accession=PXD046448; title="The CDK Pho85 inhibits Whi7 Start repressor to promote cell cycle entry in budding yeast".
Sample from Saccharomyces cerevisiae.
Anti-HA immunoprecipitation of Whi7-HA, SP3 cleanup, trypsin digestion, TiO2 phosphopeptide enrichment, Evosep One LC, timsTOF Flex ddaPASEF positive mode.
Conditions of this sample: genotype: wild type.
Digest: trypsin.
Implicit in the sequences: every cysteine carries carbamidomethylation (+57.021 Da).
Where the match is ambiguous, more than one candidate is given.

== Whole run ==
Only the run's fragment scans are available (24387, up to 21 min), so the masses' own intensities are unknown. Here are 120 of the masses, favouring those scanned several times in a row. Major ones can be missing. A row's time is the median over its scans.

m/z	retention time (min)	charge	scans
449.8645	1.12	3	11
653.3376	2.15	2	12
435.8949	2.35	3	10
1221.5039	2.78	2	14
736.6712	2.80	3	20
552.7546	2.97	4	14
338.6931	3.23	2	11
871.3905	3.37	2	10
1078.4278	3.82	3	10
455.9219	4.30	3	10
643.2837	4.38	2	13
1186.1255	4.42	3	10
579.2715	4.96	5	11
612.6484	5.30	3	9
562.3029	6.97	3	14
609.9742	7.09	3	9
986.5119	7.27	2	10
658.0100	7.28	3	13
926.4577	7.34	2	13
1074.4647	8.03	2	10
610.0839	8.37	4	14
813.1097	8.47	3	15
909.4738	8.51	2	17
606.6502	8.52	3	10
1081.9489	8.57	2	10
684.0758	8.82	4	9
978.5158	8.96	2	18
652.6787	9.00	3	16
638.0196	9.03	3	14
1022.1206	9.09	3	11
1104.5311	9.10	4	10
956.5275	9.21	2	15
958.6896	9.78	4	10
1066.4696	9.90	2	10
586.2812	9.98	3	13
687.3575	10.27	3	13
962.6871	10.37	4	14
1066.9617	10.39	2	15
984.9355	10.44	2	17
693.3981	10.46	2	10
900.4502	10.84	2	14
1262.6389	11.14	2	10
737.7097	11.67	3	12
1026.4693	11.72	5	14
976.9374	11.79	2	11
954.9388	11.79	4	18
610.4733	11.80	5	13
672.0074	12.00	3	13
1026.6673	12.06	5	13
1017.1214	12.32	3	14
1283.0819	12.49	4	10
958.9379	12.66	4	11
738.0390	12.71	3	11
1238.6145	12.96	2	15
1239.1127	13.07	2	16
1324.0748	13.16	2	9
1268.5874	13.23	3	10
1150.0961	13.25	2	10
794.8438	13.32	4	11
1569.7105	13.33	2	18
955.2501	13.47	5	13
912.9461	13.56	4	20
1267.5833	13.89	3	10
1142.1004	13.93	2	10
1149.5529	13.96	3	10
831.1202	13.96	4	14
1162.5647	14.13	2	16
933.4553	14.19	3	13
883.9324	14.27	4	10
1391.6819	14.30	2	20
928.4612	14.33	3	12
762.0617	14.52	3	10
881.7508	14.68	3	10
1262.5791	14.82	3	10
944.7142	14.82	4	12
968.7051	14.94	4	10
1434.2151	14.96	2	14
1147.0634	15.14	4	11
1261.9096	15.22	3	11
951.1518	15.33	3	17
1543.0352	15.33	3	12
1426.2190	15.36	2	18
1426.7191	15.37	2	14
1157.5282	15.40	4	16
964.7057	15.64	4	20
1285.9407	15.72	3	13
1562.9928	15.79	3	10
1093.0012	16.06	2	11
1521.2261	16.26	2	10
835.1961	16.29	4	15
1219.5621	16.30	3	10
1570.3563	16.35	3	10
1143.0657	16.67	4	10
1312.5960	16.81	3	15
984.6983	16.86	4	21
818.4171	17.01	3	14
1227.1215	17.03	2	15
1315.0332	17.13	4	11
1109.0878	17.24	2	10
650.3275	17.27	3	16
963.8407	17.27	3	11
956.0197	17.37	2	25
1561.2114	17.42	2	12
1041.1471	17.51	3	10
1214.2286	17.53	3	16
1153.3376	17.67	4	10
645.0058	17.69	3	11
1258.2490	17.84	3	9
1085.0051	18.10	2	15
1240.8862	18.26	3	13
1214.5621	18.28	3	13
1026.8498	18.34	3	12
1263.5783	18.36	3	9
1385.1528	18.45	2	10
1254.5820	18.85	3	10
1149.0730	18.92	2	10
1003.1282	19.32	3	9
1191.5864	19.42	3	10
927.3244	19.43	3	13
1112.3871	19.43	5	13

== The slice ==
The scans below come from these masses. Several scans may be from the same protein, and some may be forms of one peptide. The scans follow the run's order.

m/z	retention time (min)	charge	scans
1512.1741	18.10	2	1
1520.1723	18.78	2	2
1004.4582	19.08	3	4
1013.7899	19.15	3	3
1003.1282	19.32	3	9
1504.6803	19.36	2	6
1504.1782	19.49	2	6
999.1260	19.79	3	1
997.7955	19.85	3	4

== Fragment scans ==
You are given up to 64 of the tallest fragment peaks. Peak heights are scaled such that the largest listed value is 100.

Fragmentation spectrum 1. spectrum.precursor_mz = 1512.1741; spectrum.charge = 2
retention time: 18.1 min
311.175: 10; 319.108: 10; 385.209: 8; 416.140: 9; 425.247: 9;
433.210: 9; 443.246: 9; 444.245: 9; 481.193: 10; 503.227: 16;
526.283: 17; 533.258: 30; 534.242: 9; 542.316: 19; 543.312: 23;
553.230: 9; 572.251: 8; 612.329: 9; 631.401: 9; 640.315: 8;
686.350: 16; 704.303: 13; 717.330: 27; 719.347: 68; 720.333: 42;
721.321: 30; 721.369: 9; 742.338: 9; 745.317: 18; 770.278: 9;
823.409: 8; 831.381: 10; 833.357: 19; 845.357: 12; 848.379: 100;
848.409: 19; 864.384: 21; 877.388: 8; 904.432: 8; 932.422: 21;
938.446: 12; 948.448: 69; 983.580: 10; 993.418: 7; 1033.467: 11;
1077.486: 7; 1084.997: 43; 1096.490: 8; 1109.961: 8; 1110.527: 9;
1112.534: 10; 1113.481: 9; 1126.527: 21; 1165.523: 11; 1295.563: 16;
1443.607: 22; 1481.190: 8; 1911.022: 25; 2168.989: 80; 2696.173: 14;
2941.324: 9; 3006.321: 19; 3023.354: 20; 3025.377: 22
Likeliest peptide: QVTLTCM[+15.9949]VTDFM[+15.9949]PEDIYVEWTNNGK, good, 90%
Interpreted peaks:
- 848.379: y7
- 719.347: y6
- 533.258: y5
- 543.312: b5
- 932.422: b8-NH3
- 3023.354: parent
- 833.357: b7-NH3
- 526.283: b5-NH3
- 1295.563: b11-NH3
- 1033.467: b9-NH3
- 1165.523: b10
- 311.175: b3-H2O
- 1110.527: y9
- 425.247: b4-NH3

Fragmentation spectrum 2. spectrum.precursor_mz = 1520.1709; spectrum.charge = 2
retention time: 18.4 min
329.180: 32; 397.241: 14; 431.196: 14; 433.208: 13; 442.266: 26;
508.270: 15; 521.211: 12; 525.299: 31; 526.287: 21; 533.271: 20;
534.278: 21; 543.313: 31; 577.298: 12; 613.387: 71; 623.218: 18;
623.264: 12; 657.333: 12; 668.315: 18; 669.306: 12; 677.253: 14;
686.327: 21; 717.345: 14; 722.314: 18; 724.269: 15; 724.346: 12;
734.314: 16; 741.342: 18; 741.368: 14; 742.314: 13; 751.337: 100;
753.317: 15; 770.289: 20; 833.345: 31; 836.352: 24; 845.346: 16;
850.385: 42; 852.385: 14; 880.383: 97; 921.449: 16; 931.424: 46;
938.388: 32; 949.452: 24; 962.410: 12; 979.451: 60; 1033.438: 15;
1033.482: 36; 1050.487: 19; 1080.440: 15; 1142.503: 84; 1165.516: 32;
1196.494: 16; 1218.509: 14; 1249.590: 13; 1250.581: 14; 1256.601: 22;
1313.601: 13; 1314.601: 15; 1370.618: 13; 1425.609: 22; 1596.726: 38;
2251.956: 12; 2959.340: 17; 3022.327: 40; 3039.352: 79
Relative to scan 1, the neutral mass is about 15.99 Da heavier. Shared peaks include that scan's b5, b10 and y5.
Likeliest peptide: QVTLTCM[+15.9949]VTDFMPEDIYVEW[+31.9898]TNNGK, good, 90%
Interpreted peaks:
- 751.337: y6
- 880.383: y7
- 1142.503: y9
- 3039.352: parent
- 979.451: y8
- 931.424: b8-H2O
- 850.385: b7
- 1596.726: y13
- 1033.482: b9-NH3
- 329.180: b3
- 1165.516: b10
- 833.345: b7-NH3
- 525.299: b5-H2O
- 543.313: b5
- 442.266: b4
- 949.452: b8
- 1425.609: b12-H2O
- 526.287: b5-NH3
- 686.327: b6-NH3
- 533.271: y5
- 1050.487: b9
- 741.342: y12-H2O^2
- 734.314: y6-NH3
- 921.449: a8
- 717.345: internal PEDIYV
- 1370.618: y11
- 962.410: y8-NH3

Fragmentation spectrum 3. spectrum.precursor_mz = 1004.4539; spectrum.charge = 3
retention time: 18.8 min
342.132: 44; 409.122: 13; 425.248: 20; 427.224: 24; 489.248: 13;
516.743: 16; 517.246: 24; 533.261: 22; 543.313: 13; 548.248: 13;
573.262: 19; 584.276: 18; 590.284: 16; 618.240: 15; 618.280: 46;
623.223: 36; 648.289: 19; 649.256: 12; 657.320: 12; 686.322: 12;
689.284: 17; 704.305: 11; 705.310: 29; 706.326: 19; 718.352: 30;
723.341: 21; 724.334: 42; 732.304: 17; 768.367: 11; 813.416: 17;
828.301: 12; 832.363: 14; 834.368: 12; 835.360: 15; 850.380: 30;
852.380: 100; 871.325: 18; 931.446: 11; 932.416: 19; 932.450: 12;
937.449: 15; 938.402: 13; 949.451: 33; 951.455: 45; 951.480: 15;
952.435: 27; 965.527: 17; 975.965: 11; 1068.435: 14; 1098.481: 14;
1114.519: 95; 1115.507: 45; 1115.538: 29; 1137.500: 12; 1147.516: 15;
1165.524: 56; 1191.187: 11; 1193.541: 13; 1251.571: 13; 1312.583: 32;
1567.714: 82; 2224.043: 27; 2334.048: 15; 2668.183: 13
Likeliest peptide: QVTLTCM[+15.9949]VTDFMPEDIYVEW[+3.9949]TNNGK, tentative, 40%
Interpreted peaks:
- 852.380: y7
- 1114.519: y9
- 1165.524: b10
- 618.280: internal PEDIY
- 951.455: y8
- 342.132: internal PED
- 949.451: b8
- 1312.583: b11
- 850.380: b7
- 533.261: y5
- 723.341: y6
- 425.248: b4-NH3
- 932.416: b8-NH3
- 706.326: y6-NH3
- 835.360: y7-NH3
- 1147.516: b10-H2O
- 832.363: b7-H2O
- 543.313: b5
- 409.122: internal TCM[+15.9949]
- 686.322: b6-NH3
- 932.450: b8-H2O iso1
- 834.368: y7-H2O
- 931.446: b8-H2O

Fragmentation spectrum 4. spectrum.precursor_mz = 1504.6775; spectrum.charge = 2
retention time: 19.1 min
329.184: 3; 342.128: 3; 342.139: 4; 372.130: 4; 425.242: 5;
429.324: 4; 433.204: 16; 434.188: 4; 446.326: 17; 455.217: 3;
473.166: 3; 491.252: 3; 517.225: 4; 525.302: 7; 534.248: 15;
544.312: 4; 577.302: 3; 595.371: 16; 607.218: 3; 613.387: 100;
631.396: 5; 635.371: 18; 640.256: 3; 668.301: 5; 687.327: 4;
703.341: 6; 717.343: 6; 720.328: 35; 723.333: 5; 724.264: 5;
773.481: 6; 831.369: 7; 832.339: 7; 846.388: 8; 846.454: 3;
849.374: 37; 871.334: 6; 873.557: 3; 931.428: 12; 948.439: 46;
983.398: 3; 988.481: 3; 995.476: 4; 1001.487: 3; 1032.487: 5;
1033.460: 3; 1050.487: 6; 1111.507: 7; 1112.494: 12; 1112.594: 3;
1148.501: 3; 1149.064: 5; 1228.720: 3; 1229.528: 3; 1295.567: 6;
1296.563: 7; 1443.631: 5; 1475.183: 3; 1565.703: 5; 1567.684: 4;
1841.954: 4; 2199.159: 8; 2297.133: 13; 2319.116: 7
Compared with scan 2, the neutral mass is about 30.99 Da lighter. Shared peaks include scan 2's b3 and b9. Shifted by that mass: that scan's y9 to 1111.507.
Likeliest peptide: QVTLTCM[+15.9949]VTDFMPEDIYVEWTNN[+0.9840]GK, tentative, 50%
Interpreted peaks:
- 948.439: y8
- 849.374: y7
- 720.328: y6
- 433.204: y4
- 534.248: y5
- 931.428: b8-H2O
- 832.339: y7-NH3
- 1296.563: b11-NH3 iso1
- 525.302: b5-H2O
- 1111.507: y9
- 831.369: y7-H2O
- 1050.487: b9
- 717.343: internal PEDIYV
- 1295.567: b11-NH3
- 703.341: b6
- 425.242: b4-NH3
- 1565.703: y13
- 1032.487: b9-H2O
- 1443.631: b12
- 517.225: y5-NH3
- 1148.501: b10-NH3
- 342.128: internal PED
- 329.184: b3
- 491.252: internal DIYV
- 1033.460: b9-NH3
- 473.166: internal MPED

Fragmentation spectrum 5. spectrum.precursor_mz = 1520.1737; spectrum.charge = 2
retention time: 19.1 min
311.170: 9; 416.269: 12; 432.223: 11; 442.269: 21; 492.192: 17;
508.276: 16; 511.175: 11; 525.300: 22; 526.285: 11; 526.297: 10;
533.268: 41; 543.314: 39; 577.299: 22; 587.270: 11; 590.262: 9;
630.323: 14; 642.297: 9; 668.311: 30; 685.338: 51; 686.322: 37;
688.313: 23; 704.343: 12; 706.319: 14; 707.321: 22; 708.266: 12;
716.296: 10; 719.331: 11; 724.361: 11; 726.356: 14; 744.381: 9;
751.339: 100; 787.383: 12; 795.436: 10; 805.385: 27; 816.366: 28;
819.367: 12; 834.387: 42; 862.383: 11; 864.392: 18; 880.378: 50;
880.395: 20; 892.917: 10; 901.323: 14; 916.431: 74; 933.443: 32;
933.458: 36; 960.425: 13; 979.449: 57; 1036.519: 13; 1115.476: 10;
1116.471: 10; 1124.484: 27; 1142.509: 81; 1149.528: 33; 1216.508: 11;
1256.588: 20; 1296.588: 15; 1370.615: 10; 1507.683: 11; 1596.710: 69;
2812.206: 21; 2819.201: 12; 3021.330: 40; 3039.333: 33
The same precursor as scan 2. A modification may sit on another residue here, which would move the fragments between the two sites. Recurring here: that scan's b5, y5, y6, y7, y8, y9, y11 and y13.
Likeliest peptide: QVTLTCMVTDFM[+15.9949]PEDIYVEW[+31.9898]TNNGK, good, 90%
Interpreted peaks:
- 751.339: y6
- 1142.509: y9
- 916.431: b8-NH3
- 1596.710: y13
- 979.449: y8
- 685.338: b6-H2O
- 880.378: y7
- 834.387: b7
- 533.268: y5
- 543.314: b5
- 686.322: b6-NH3
- 933.458: b8
- 3039.333: parent
- 1149.528: b10
- 816.366: b7-H2O
- 1124.484: y9-H2O
- 525.300: b5-H2O
- 442.269: b4
- 2812.206: y23
- 492.192: internal TCMV
- 1296.588: b11
- 2819.201: b23-NH3
- 432.223: y4
- 526.285: b5-NH3
- 1370.615: y11
- 311.170: b3-H2O

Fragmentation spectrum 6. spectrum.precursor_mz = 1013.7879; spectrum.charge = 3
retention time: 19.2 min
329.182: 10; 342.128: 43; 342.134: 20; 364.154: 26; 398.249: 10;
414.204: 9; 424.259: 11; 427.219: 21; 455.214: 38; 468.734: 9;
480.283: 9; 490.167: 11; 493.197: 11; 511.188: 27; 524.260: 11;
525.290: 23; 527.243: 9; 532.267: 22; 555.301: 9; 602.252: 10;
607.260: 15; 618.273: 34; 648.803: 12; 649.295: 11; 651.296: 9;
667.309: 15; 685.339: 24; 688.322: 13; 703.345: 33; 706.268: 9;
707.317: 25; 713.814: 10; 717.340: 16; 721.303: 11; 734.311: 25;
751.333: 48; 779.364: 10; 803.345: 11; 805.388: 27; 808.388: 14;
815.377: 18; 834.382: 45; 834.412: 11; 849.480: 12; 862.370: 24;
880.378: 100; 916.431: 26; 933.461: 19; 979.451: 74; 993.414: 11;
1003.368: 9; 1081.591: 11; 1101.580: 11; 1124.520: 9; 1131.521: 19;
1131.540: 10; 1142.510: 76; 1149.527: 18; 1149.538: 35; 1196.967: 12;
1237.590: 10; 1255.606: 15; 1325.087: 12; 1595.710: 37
Likeliest peptide: QVTLTCMVTDFM[+15.9949]PEDIYVEW[+31.9898]TNNGK, speculative, 35%
Interpreted peaks:
- 880.378: y7
- 1142.510: y9
- 979.451: y8
- 751.333: y6
- 834.382: b7
- 342.128: internal PED
- 455.214: internal PEDI
- 618.273: internal PEDIY
- 703.345: b6
- 511.188: internal TDFM[+15.9949]
- 916.431: b8-NH3
- 734.311: y6-NH3
- 862.370: y7-H2O
- 685.339: b6-H2O
- 933.461: b8
- 1131.521: b10-H2O
- 1149.527: b10
- 1255.606: y10
- 424.259: b4-H2O
- 1237.590: y10-H2O
- 329.182: b3
- 1124.520: y9-H2O

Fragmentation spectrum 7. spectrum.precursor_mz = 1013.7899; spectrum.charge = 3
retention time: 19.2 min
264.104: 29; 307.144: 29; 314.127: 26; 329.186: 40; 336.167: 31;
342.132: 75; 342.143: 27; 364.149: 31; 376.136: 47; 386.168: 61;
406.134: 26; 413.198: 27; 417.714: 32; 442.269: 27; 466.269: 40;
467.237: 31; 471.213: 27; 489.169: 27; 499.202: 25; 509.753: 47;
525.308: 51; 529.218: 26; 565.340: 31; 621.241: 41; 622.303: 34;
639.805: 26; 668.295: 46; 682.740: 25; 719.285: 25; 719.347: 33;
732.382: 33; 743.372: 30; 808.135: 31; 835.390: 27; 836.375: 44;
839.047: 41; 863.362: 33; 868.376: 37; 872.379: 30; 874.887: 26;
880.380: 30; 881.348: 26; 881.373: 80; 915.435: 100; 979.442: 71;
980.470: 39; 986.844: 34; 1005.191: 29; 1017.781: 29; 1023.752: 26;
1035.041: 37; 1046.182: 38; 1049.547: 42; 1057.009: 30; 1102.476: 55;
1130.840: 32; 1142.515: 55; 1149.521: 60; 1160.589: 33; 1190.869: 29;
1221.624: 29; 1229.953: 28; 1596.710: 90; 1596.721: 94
Same neutral mass and time as scan 5, whose b4, b10, y7, y8, y9 and y13 recur. So this is probably the same peptide, though this scan can't settle it alone.
Likeliest peptide: unknown

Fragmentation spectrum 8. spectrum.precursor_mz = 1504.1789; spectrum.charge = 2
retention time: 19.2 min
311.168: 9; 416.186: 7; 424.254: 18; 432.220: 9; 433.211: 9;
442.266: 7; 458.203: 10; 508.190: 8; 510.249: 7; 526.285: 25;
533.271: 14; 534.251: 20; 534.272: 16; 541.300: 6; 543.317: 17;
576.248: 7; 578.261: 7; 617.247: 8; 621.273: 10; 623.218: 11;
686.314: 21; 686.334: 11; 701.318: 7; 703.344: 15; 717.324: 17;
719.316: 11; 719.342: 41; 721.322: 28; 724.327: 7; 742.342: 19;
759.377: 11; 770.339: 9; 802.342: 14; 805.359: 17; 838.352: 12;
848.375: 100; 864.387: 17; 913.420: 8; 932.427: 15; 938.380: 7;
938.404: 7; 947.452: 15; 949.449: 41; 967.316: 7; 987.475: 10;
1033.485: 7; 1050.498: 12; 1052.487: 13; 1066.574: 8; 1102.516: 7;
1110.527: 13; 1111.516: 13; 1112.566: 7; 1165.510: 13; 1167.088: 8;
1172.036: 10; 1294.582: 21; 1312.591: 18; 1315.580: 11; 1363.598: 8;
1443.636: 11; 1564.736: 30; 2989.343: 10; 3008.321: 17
Compared with scan 1, the neutral mass is about 15.99 Da lighter. Shared peaks include that scan's b5, b10, y5, y6, y7 and y9.
Likeliest peptide: QVTLTCM[+15.9949]VTDFMPEDIYVEWTNNGK, firm, 99%
Interpreted peaks:
- 848.375: y7
- 719.342: y6
- 949.449: b8
- 1564.736: y13
- 526.285: b5-NH3
- 686.314: b6-NH3
- 1294.582: b11-H2O
- 424.254: b4-H2O
- 1312.591: b11
- 543.317: b5
- 947.452: y8
- 932.427: b8-NH3
- 703.344: b6
- 533.271: y5
- 1165.510: b10
- 1110.527: y9
- 1050.498: b9
- 1443.636: b12
- 311.168: b3-H2O
- 432.220: y4
- 508.190: internal TCM[+15.9949]V
- 913.420: y15-NH3^2
- 442.266: b4
- 578.261: internal YVEW
- 1033.485: b9-NH3

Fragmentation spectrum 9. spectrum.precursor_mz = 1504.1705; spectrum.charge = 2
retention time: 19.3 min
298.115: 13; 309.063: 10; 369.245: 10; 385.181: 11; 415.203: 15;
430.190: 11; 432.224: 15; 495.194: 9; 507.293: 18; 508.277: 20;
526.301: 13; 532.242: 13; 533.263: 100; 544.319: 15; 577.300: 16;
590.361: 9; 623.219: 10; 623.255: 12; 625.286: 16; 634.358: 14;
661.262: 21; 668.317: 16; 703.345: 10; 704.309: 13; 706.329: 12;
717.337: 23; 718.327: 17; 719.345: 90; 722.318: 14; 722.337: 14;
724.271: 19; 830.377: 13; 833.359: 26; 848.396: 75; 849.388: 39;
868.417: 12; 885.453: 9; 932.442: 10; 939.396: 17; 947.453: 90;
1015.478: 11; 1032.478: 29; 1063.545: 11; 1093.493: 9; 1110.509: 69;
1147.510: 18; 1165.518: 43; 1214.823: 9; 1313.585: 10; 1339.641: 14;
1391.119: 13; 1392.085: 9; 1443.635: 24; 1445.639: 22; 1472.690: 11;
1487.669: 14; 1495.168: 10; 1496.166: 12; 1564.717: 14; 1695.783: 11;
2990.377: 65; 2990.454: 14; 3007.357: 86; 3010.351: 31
The same precursor as scan 8 and at about the same time. Recurring here: that scan's b10, b12, y4, y5, y6, y8, y9 and y13.
Likeliest peptide: QVTLTCM[+15.9949]VTDFMPEDIYVEWTNNGK, good, 90%
Interpreted peaks:
- 533.263: y5
- 719.345: y6
- 947.453: y8
- 3007.357: parent
- 848.396: y7
- 1110.509: y9
- 1165.518: b10
- 1032.478: b9-H2O
- 833.359: b7-NH3
- 1443.635: b12
- 1147.510: b10-H2O
- 432.224: y4
- 1564.717: y13
- 830.377: y7-H2O
- 1695.783: y14
- 703.345: b6
- 1495.168: parent-H2O^2
- 1093.493: y9-NH3

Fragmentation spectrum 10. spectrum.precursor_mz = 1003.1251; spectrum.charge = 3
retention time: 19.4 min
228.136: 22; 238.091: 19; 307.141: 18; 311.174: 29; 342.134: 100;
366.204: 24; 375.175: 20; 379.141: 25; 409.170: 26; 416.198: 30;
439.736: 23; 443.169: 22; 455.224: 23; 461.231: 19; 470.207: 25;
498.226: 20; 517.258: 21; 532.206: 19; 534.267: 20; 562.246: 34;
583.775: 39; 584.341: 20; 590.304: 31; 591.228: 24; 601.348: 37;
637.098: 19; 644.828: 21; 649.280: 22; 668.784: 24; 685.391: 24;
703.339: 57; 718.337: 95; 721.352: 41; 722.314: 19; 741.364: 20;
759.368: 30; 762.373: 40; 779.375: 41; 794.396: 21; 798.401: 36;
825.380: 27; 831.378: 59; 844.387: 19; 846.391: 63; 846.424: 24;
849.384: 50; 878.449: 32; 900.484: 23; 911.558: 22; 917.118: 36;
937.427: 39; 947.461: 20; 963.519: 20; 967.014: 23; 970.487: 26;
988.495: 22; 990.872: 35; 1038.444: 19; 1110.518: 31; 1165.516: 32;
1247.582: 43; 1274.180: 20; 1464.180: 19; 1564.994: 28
Likeliest peptide: QVTLTCM[+15.9949]VTDFMPEDIYVEWTNNGK, tentative, 40% or QVTLTCMVTDFM[+15.9949]PEDIYVEWTNNGK, speculative, 20%
Interpreted peaks (first sequence):
- 831.378: y7-NH3
- 703.339: b6
- 1165.516: b10
- 1110.518: y9
- 311.174: b3-H2O
- 228.136: b2
- 947.461: y8

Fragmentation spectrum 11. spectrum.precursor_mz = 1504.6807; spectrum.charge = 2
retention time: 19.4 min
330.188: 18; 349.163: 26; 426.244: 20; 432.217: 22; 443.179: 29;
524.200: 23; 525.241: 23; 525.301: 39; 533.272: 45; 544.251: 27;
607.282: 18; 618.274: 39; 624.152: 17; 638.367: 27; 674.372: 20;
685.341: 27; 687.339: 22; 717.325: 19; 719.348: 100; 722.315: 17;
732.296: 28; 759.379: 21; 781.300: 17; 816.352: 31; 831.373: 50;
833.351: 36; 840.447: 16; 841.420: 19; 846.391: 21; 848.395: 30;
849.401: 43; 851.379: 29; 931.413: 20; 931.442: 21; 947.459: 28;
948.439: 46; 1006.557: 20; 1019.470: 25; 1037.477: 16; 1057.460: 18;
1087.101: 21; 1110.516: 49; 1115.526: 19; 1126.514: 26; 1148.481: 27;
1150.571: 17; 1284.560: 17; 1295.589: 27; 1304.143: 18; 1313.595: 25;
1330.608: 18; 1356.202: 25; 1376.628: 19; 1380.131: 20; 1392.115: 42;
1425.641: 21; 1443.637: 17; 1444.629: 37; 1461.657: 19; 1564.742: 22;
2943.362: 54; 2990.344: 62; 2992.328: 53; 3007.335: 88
Likeliest peptide: QVTLTCM[+15.9949]VTDFMPEDIYVEWTNNGK picked at isotope +1, good, 90%
Interpreted peaks:
- 719.348: y6
- 831.373: y7-NH3
- 1110.516: y9
- 533.272: y5
- 849.401: y7 iso1
- 618.274: internal PEDIY
- 525.301: b5-H2O
- 1444.629: b12 iso1
- 833.351: b7-NH3
- 848.395: y7
- 947.459: y8
- 685.341: b6-H2O
- 1295.589: b11-NH3
- 1148.481: b10-NH3
- 1564.742: y13
- 432.217: y4
- 931.442: b8-H2O
- 1425.641: b12-H2O
- 1443.637: b12

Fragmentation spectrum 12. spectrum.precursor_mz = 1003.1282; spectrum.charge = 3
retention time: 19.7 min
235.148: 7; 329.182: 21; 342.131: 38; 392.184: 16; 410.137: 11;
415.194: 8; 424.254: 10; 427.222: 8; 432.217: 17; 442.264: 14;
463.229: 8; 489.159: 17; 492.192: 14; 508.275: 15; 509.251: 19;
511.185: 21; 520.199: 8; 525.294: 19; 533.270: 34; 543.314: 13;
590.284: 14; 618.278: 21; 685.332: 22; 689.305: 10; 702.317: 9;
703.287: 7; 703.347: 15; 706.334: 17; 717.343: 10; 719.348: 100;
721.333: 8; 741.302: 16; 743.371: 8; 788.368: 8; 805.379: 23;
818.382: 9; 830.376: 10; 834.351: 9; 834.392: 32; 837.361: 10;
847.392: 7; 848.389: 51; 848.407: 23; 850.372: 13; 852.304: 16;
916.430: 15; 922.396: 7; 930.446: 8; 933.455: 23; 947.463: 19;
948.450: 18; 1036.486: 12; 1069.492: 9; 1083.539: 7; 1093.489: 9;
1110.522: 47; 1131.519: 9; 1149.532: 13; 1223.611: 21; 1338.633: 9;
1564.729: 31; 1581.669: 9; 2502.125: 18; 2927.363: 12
Same neutral mass as scan 8, at another charge and at about the same time. A modification may sit on another residue here, which would move the fragments between the two sites. The peaks in common include that scan's b6, y4, y5, y6, y7, y8, y9 and y13.
Likeliest peptide: QVTLTCMVTDFM[+15.9949]PEDIYVEWTNNGK, firm, 99%
Interpreted peaks:
- 719.348: y6
- 848.389: y7
- 1110.522: y9
- 342.131: internal PED
- 533.270: y5
- 834.392: b7
- 1564.729: y13
- 933.455: b8
- 685.332: b6-H2O
- 618.278: internal PEDIY
- 511.185: internal TDFM[+15.9949]
- 1223.611: y10
- 329.182: b3
- 947.463: y8
- 432.217: y4
- 392.184: internal DIY
- 703.347: b6
- 916.430: b8-NH3
- 442.264: b4
- 492.192: internal TCMV
- 1149.532: b10
- 543.314: b5
- 410.137: internal DFM[+15.9949]
- 717.343: internal PEDIYV
- 424.254: b4-H2O
- 830.376: y7-H2O
- 1093.489: y9-NH3
- 1338.633: y11
- 1131.519: b10-H2O
- 702.317: y6-NH3
- 415.194: y4-NH3

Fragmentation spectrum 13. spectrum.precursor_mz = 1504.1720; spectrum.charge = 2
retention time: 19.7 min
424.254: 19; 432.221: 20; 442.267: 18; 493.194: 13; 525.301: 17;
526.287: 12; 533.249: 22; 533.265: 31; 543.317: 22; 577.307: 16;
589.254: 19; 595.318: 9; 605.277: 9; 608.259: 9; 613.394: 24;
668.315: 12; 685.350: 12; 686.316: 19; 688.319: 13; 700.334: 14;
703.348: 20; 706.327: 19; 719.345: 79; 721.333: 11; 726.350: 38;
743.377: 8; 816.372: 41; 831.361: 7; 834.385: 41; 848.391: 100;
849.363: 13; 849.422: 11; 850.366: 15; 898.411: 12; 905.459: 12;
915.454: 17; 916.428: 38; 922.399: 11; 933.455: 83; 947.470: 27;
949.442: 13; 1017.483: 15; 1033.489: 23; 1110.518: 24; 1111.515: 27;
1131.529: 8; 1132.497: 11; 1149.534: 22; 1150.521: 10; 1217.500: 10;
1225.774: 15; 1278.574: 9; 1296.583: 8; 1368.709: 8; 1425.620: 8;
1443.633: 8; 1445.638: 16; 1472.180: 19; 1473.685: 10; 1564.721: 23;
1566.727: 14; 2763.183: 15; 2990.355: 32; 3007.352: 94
The same precursor as scan 9 and at about the same time. A modification may sit on another residue here, which would move the fragments between the two sites. Recurring here: scan 9's b12, y4, y5, y6, y7, y8, y9 and y13.
Likeliest peptide: QVTLTCMVTDFM[+15.9949]PEDIYVEWTNNGK, firm, 99%
Interpreted peaks:
- 848.391: y7
- 3007.352: parent
- 933.455: b8
- 719.345: y6
- 816.372: b7-H2O
- 834.385: b7
- 916.428: b8-NH3
- 533.265: y5
- 947.470: y8
- 1111.515: y9 iso1
- 1110.518: y9
- 1564.721: y13
- 543.317: b5
- 1149.534: b10
- 432.221: y4
- 703.348: b6
- 424.254: b4-H2O
- 686.316: b6-NH3
- 1472.180: parent-CH4SO^2
- 442.267: b4
- 915.454: b8-H2O
- 525.301: b5-H2O
- 1017.483: b9-NH3
- 2763.183: y23-NH3
- 905.459: a8
- 526.287: b5-NH3
- 1132.497: b10-NH3
- 1278.574: b11-H2O
- 1425.620: b12-H2O
- 1296.583: b11
- 1131.529: b10-H2O
- 1443.633: b12
- 831.361: y7-NH3

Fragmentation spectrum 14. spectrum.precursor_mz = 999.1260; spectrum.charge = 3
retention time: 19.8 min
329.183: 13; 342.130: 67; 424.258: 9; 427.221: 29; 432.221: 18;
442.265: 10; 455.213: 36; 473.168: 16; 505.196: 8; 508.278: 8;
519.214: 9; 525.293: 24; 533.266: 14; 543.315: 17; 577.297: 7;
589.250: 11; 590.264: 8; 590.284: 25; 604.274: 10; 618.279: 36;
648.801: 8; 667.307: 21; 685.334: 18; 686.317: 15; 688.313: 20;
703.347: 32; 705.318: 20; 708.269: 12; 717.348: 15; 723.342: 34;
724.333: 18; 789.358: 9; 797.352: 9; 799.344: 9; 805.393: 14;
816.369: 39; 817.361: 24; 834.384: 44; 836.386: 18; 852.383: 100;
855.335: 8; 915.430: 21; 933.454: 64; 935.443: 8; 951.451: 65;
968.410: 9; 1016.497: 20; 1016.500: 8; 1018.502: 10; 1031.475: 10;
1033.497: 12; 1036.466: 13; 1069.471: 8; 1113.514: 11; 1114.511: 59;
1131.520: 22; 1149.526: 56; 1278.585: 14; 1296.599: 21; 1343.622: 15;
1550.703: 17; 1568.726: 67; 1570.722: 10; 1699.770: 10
Against scan 9, the neutral mass is about 11.97 Da lighter. The peaks in common include that scan's b6, y4 and y5.
Likeliest peptide: QVTLTCMVTDFMPEDIYVEW[+3.9949]TNNGK, good, 90%
Interpreted peaks:
- 852.383: y7
- 1568.726: y13
- 342.130: internal PED
- 951.451: y8
- 933.454: b8
- 1114.511: y9
- 1149.526: b10
- 834.384: b7
- 816.369: b7-H2O
- 455.213: internal PEDI
- 618.279: internal PEDIY
- 723.342: y6
- 703.347: b6
- 817.361: b7-NH3
- 1131.520: b10-H2O
- 915.430: b8-H2O
- 1296.599: b11
- 1016.497: b9-H2O
- 685.334: b6-H2O
- 432.221: y4
- 1550.703: y13-H2O
- 543.315: b5
- 473.168: internal MPED
- 717.348: internal PEDIYV
- 686.317: b6-NH3
- 1278.585: b11-H2O
- 533.266: y5
- 329.183: b3
- 442.265: b4
- 1699.770: y14
- 424.258: b4-H2O

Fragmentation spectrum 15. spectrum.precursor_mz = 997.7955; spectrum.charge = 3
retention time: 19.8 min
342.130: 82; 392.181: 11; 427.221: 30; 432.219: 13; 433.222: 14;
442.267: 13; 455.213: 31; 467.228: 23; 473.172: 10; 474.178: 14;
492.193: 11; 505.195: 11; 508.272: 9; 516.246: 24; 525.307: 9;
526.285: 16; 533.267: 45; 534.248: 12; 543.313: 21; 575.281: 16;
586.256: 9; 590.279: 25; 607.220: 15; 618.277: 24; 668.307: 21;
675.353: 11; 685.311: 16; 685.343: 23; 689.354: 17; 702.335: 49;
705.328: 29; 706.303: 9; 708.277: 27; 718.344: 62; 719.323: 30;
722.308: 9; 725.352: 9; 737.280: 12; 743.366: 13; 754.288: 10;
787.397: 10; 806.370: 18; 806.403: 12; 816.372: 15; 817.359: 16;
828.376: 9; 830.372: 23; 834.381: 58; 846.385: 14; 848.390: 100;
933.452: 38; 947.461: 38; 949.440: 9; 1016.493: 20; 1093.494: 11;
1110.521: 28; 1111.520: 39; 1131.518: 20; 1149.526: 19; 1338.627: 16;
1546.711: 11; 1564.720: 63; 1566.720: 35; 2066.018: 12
Relative to scan 14, this peptide measures about 3.99 Da lighter. The peaks in common include that scan's b4, b5, b7, b8, b10, y4 and y5. Moved by the same mass: that scan's y7 to 848.390, y8 to 947.461, y9 to 1110.521, y13 to 1564.720.
Likeliest peptide: QVTLTCMVTDFMPEDIYVEWTNNGK, firm, 99%
Interpreted peaks:
- 848.390: y7
- 342.130: internal PED
- 1564.720: y13
- 834.381: b7
- 533.267: y5
- 1111.520: y9 iso1
- 933.452: b8
- 947.461: y8
- 455.213: internal PEDI
- 1110.521: y9
- 516.246: y5-NH3
- 618.277: internal PEDIY
- 830.372: y7-H2O
- 543.313: b5
- 1131.518: b10-H2O
- 1016.493: b9-H2O
- 1149.526: b10
- 817.359: b7-NH3
- 526.285: b5-NH3
- 1338.627: y11
- 816.372: b7-H2O
- 442.267: b4
- 432.219: y4
- 1093.494: y9-NH3
- 392.181: internal DIY
- 1546.711: y13-H2O
- 492.193: internal TCMV
- 473.172: internal MPED
- 525.307: b5-H2O

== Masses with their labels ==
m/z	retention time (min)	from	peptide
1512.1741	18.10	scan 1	QVTLTCM[+15.9949]VTDFM[+15.9949]PEDIYVEWTNNGK
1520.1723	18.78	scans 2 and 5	QVTLTCMVTDFM[+15.9949]PEDIYVEW[+31.9898]TNNGK
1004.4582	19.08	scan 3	QVTLTCM[+15.9949]VTDFMPEDIYVEW[+3.9949]TNNGK (only a guess)
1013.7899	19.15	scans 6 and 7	QVTLTCMVTDFM[+15.9949]PEDIYVEW[+31.9898]TNNGK (only a guess)
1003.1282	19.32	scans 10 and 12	QVTLTCMVTDFM[+15.9949]PEDIYVEWTNNGK
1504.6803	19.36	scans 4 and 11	QVTLTCM[+15.9949]VTDFMPEDIYVEWTNNGK picked at isotope +1
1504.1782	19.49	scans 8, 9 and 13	QVTLTCMVTDFM[+15.9949]PEDIYVEWTNNGK
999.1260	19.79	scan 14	QVTLTCMVTDFMPEDIYVEW[+3.9949]TNNGK
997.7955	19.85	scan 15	QVTLTCMVTDFMPEDIYVEWTNNGK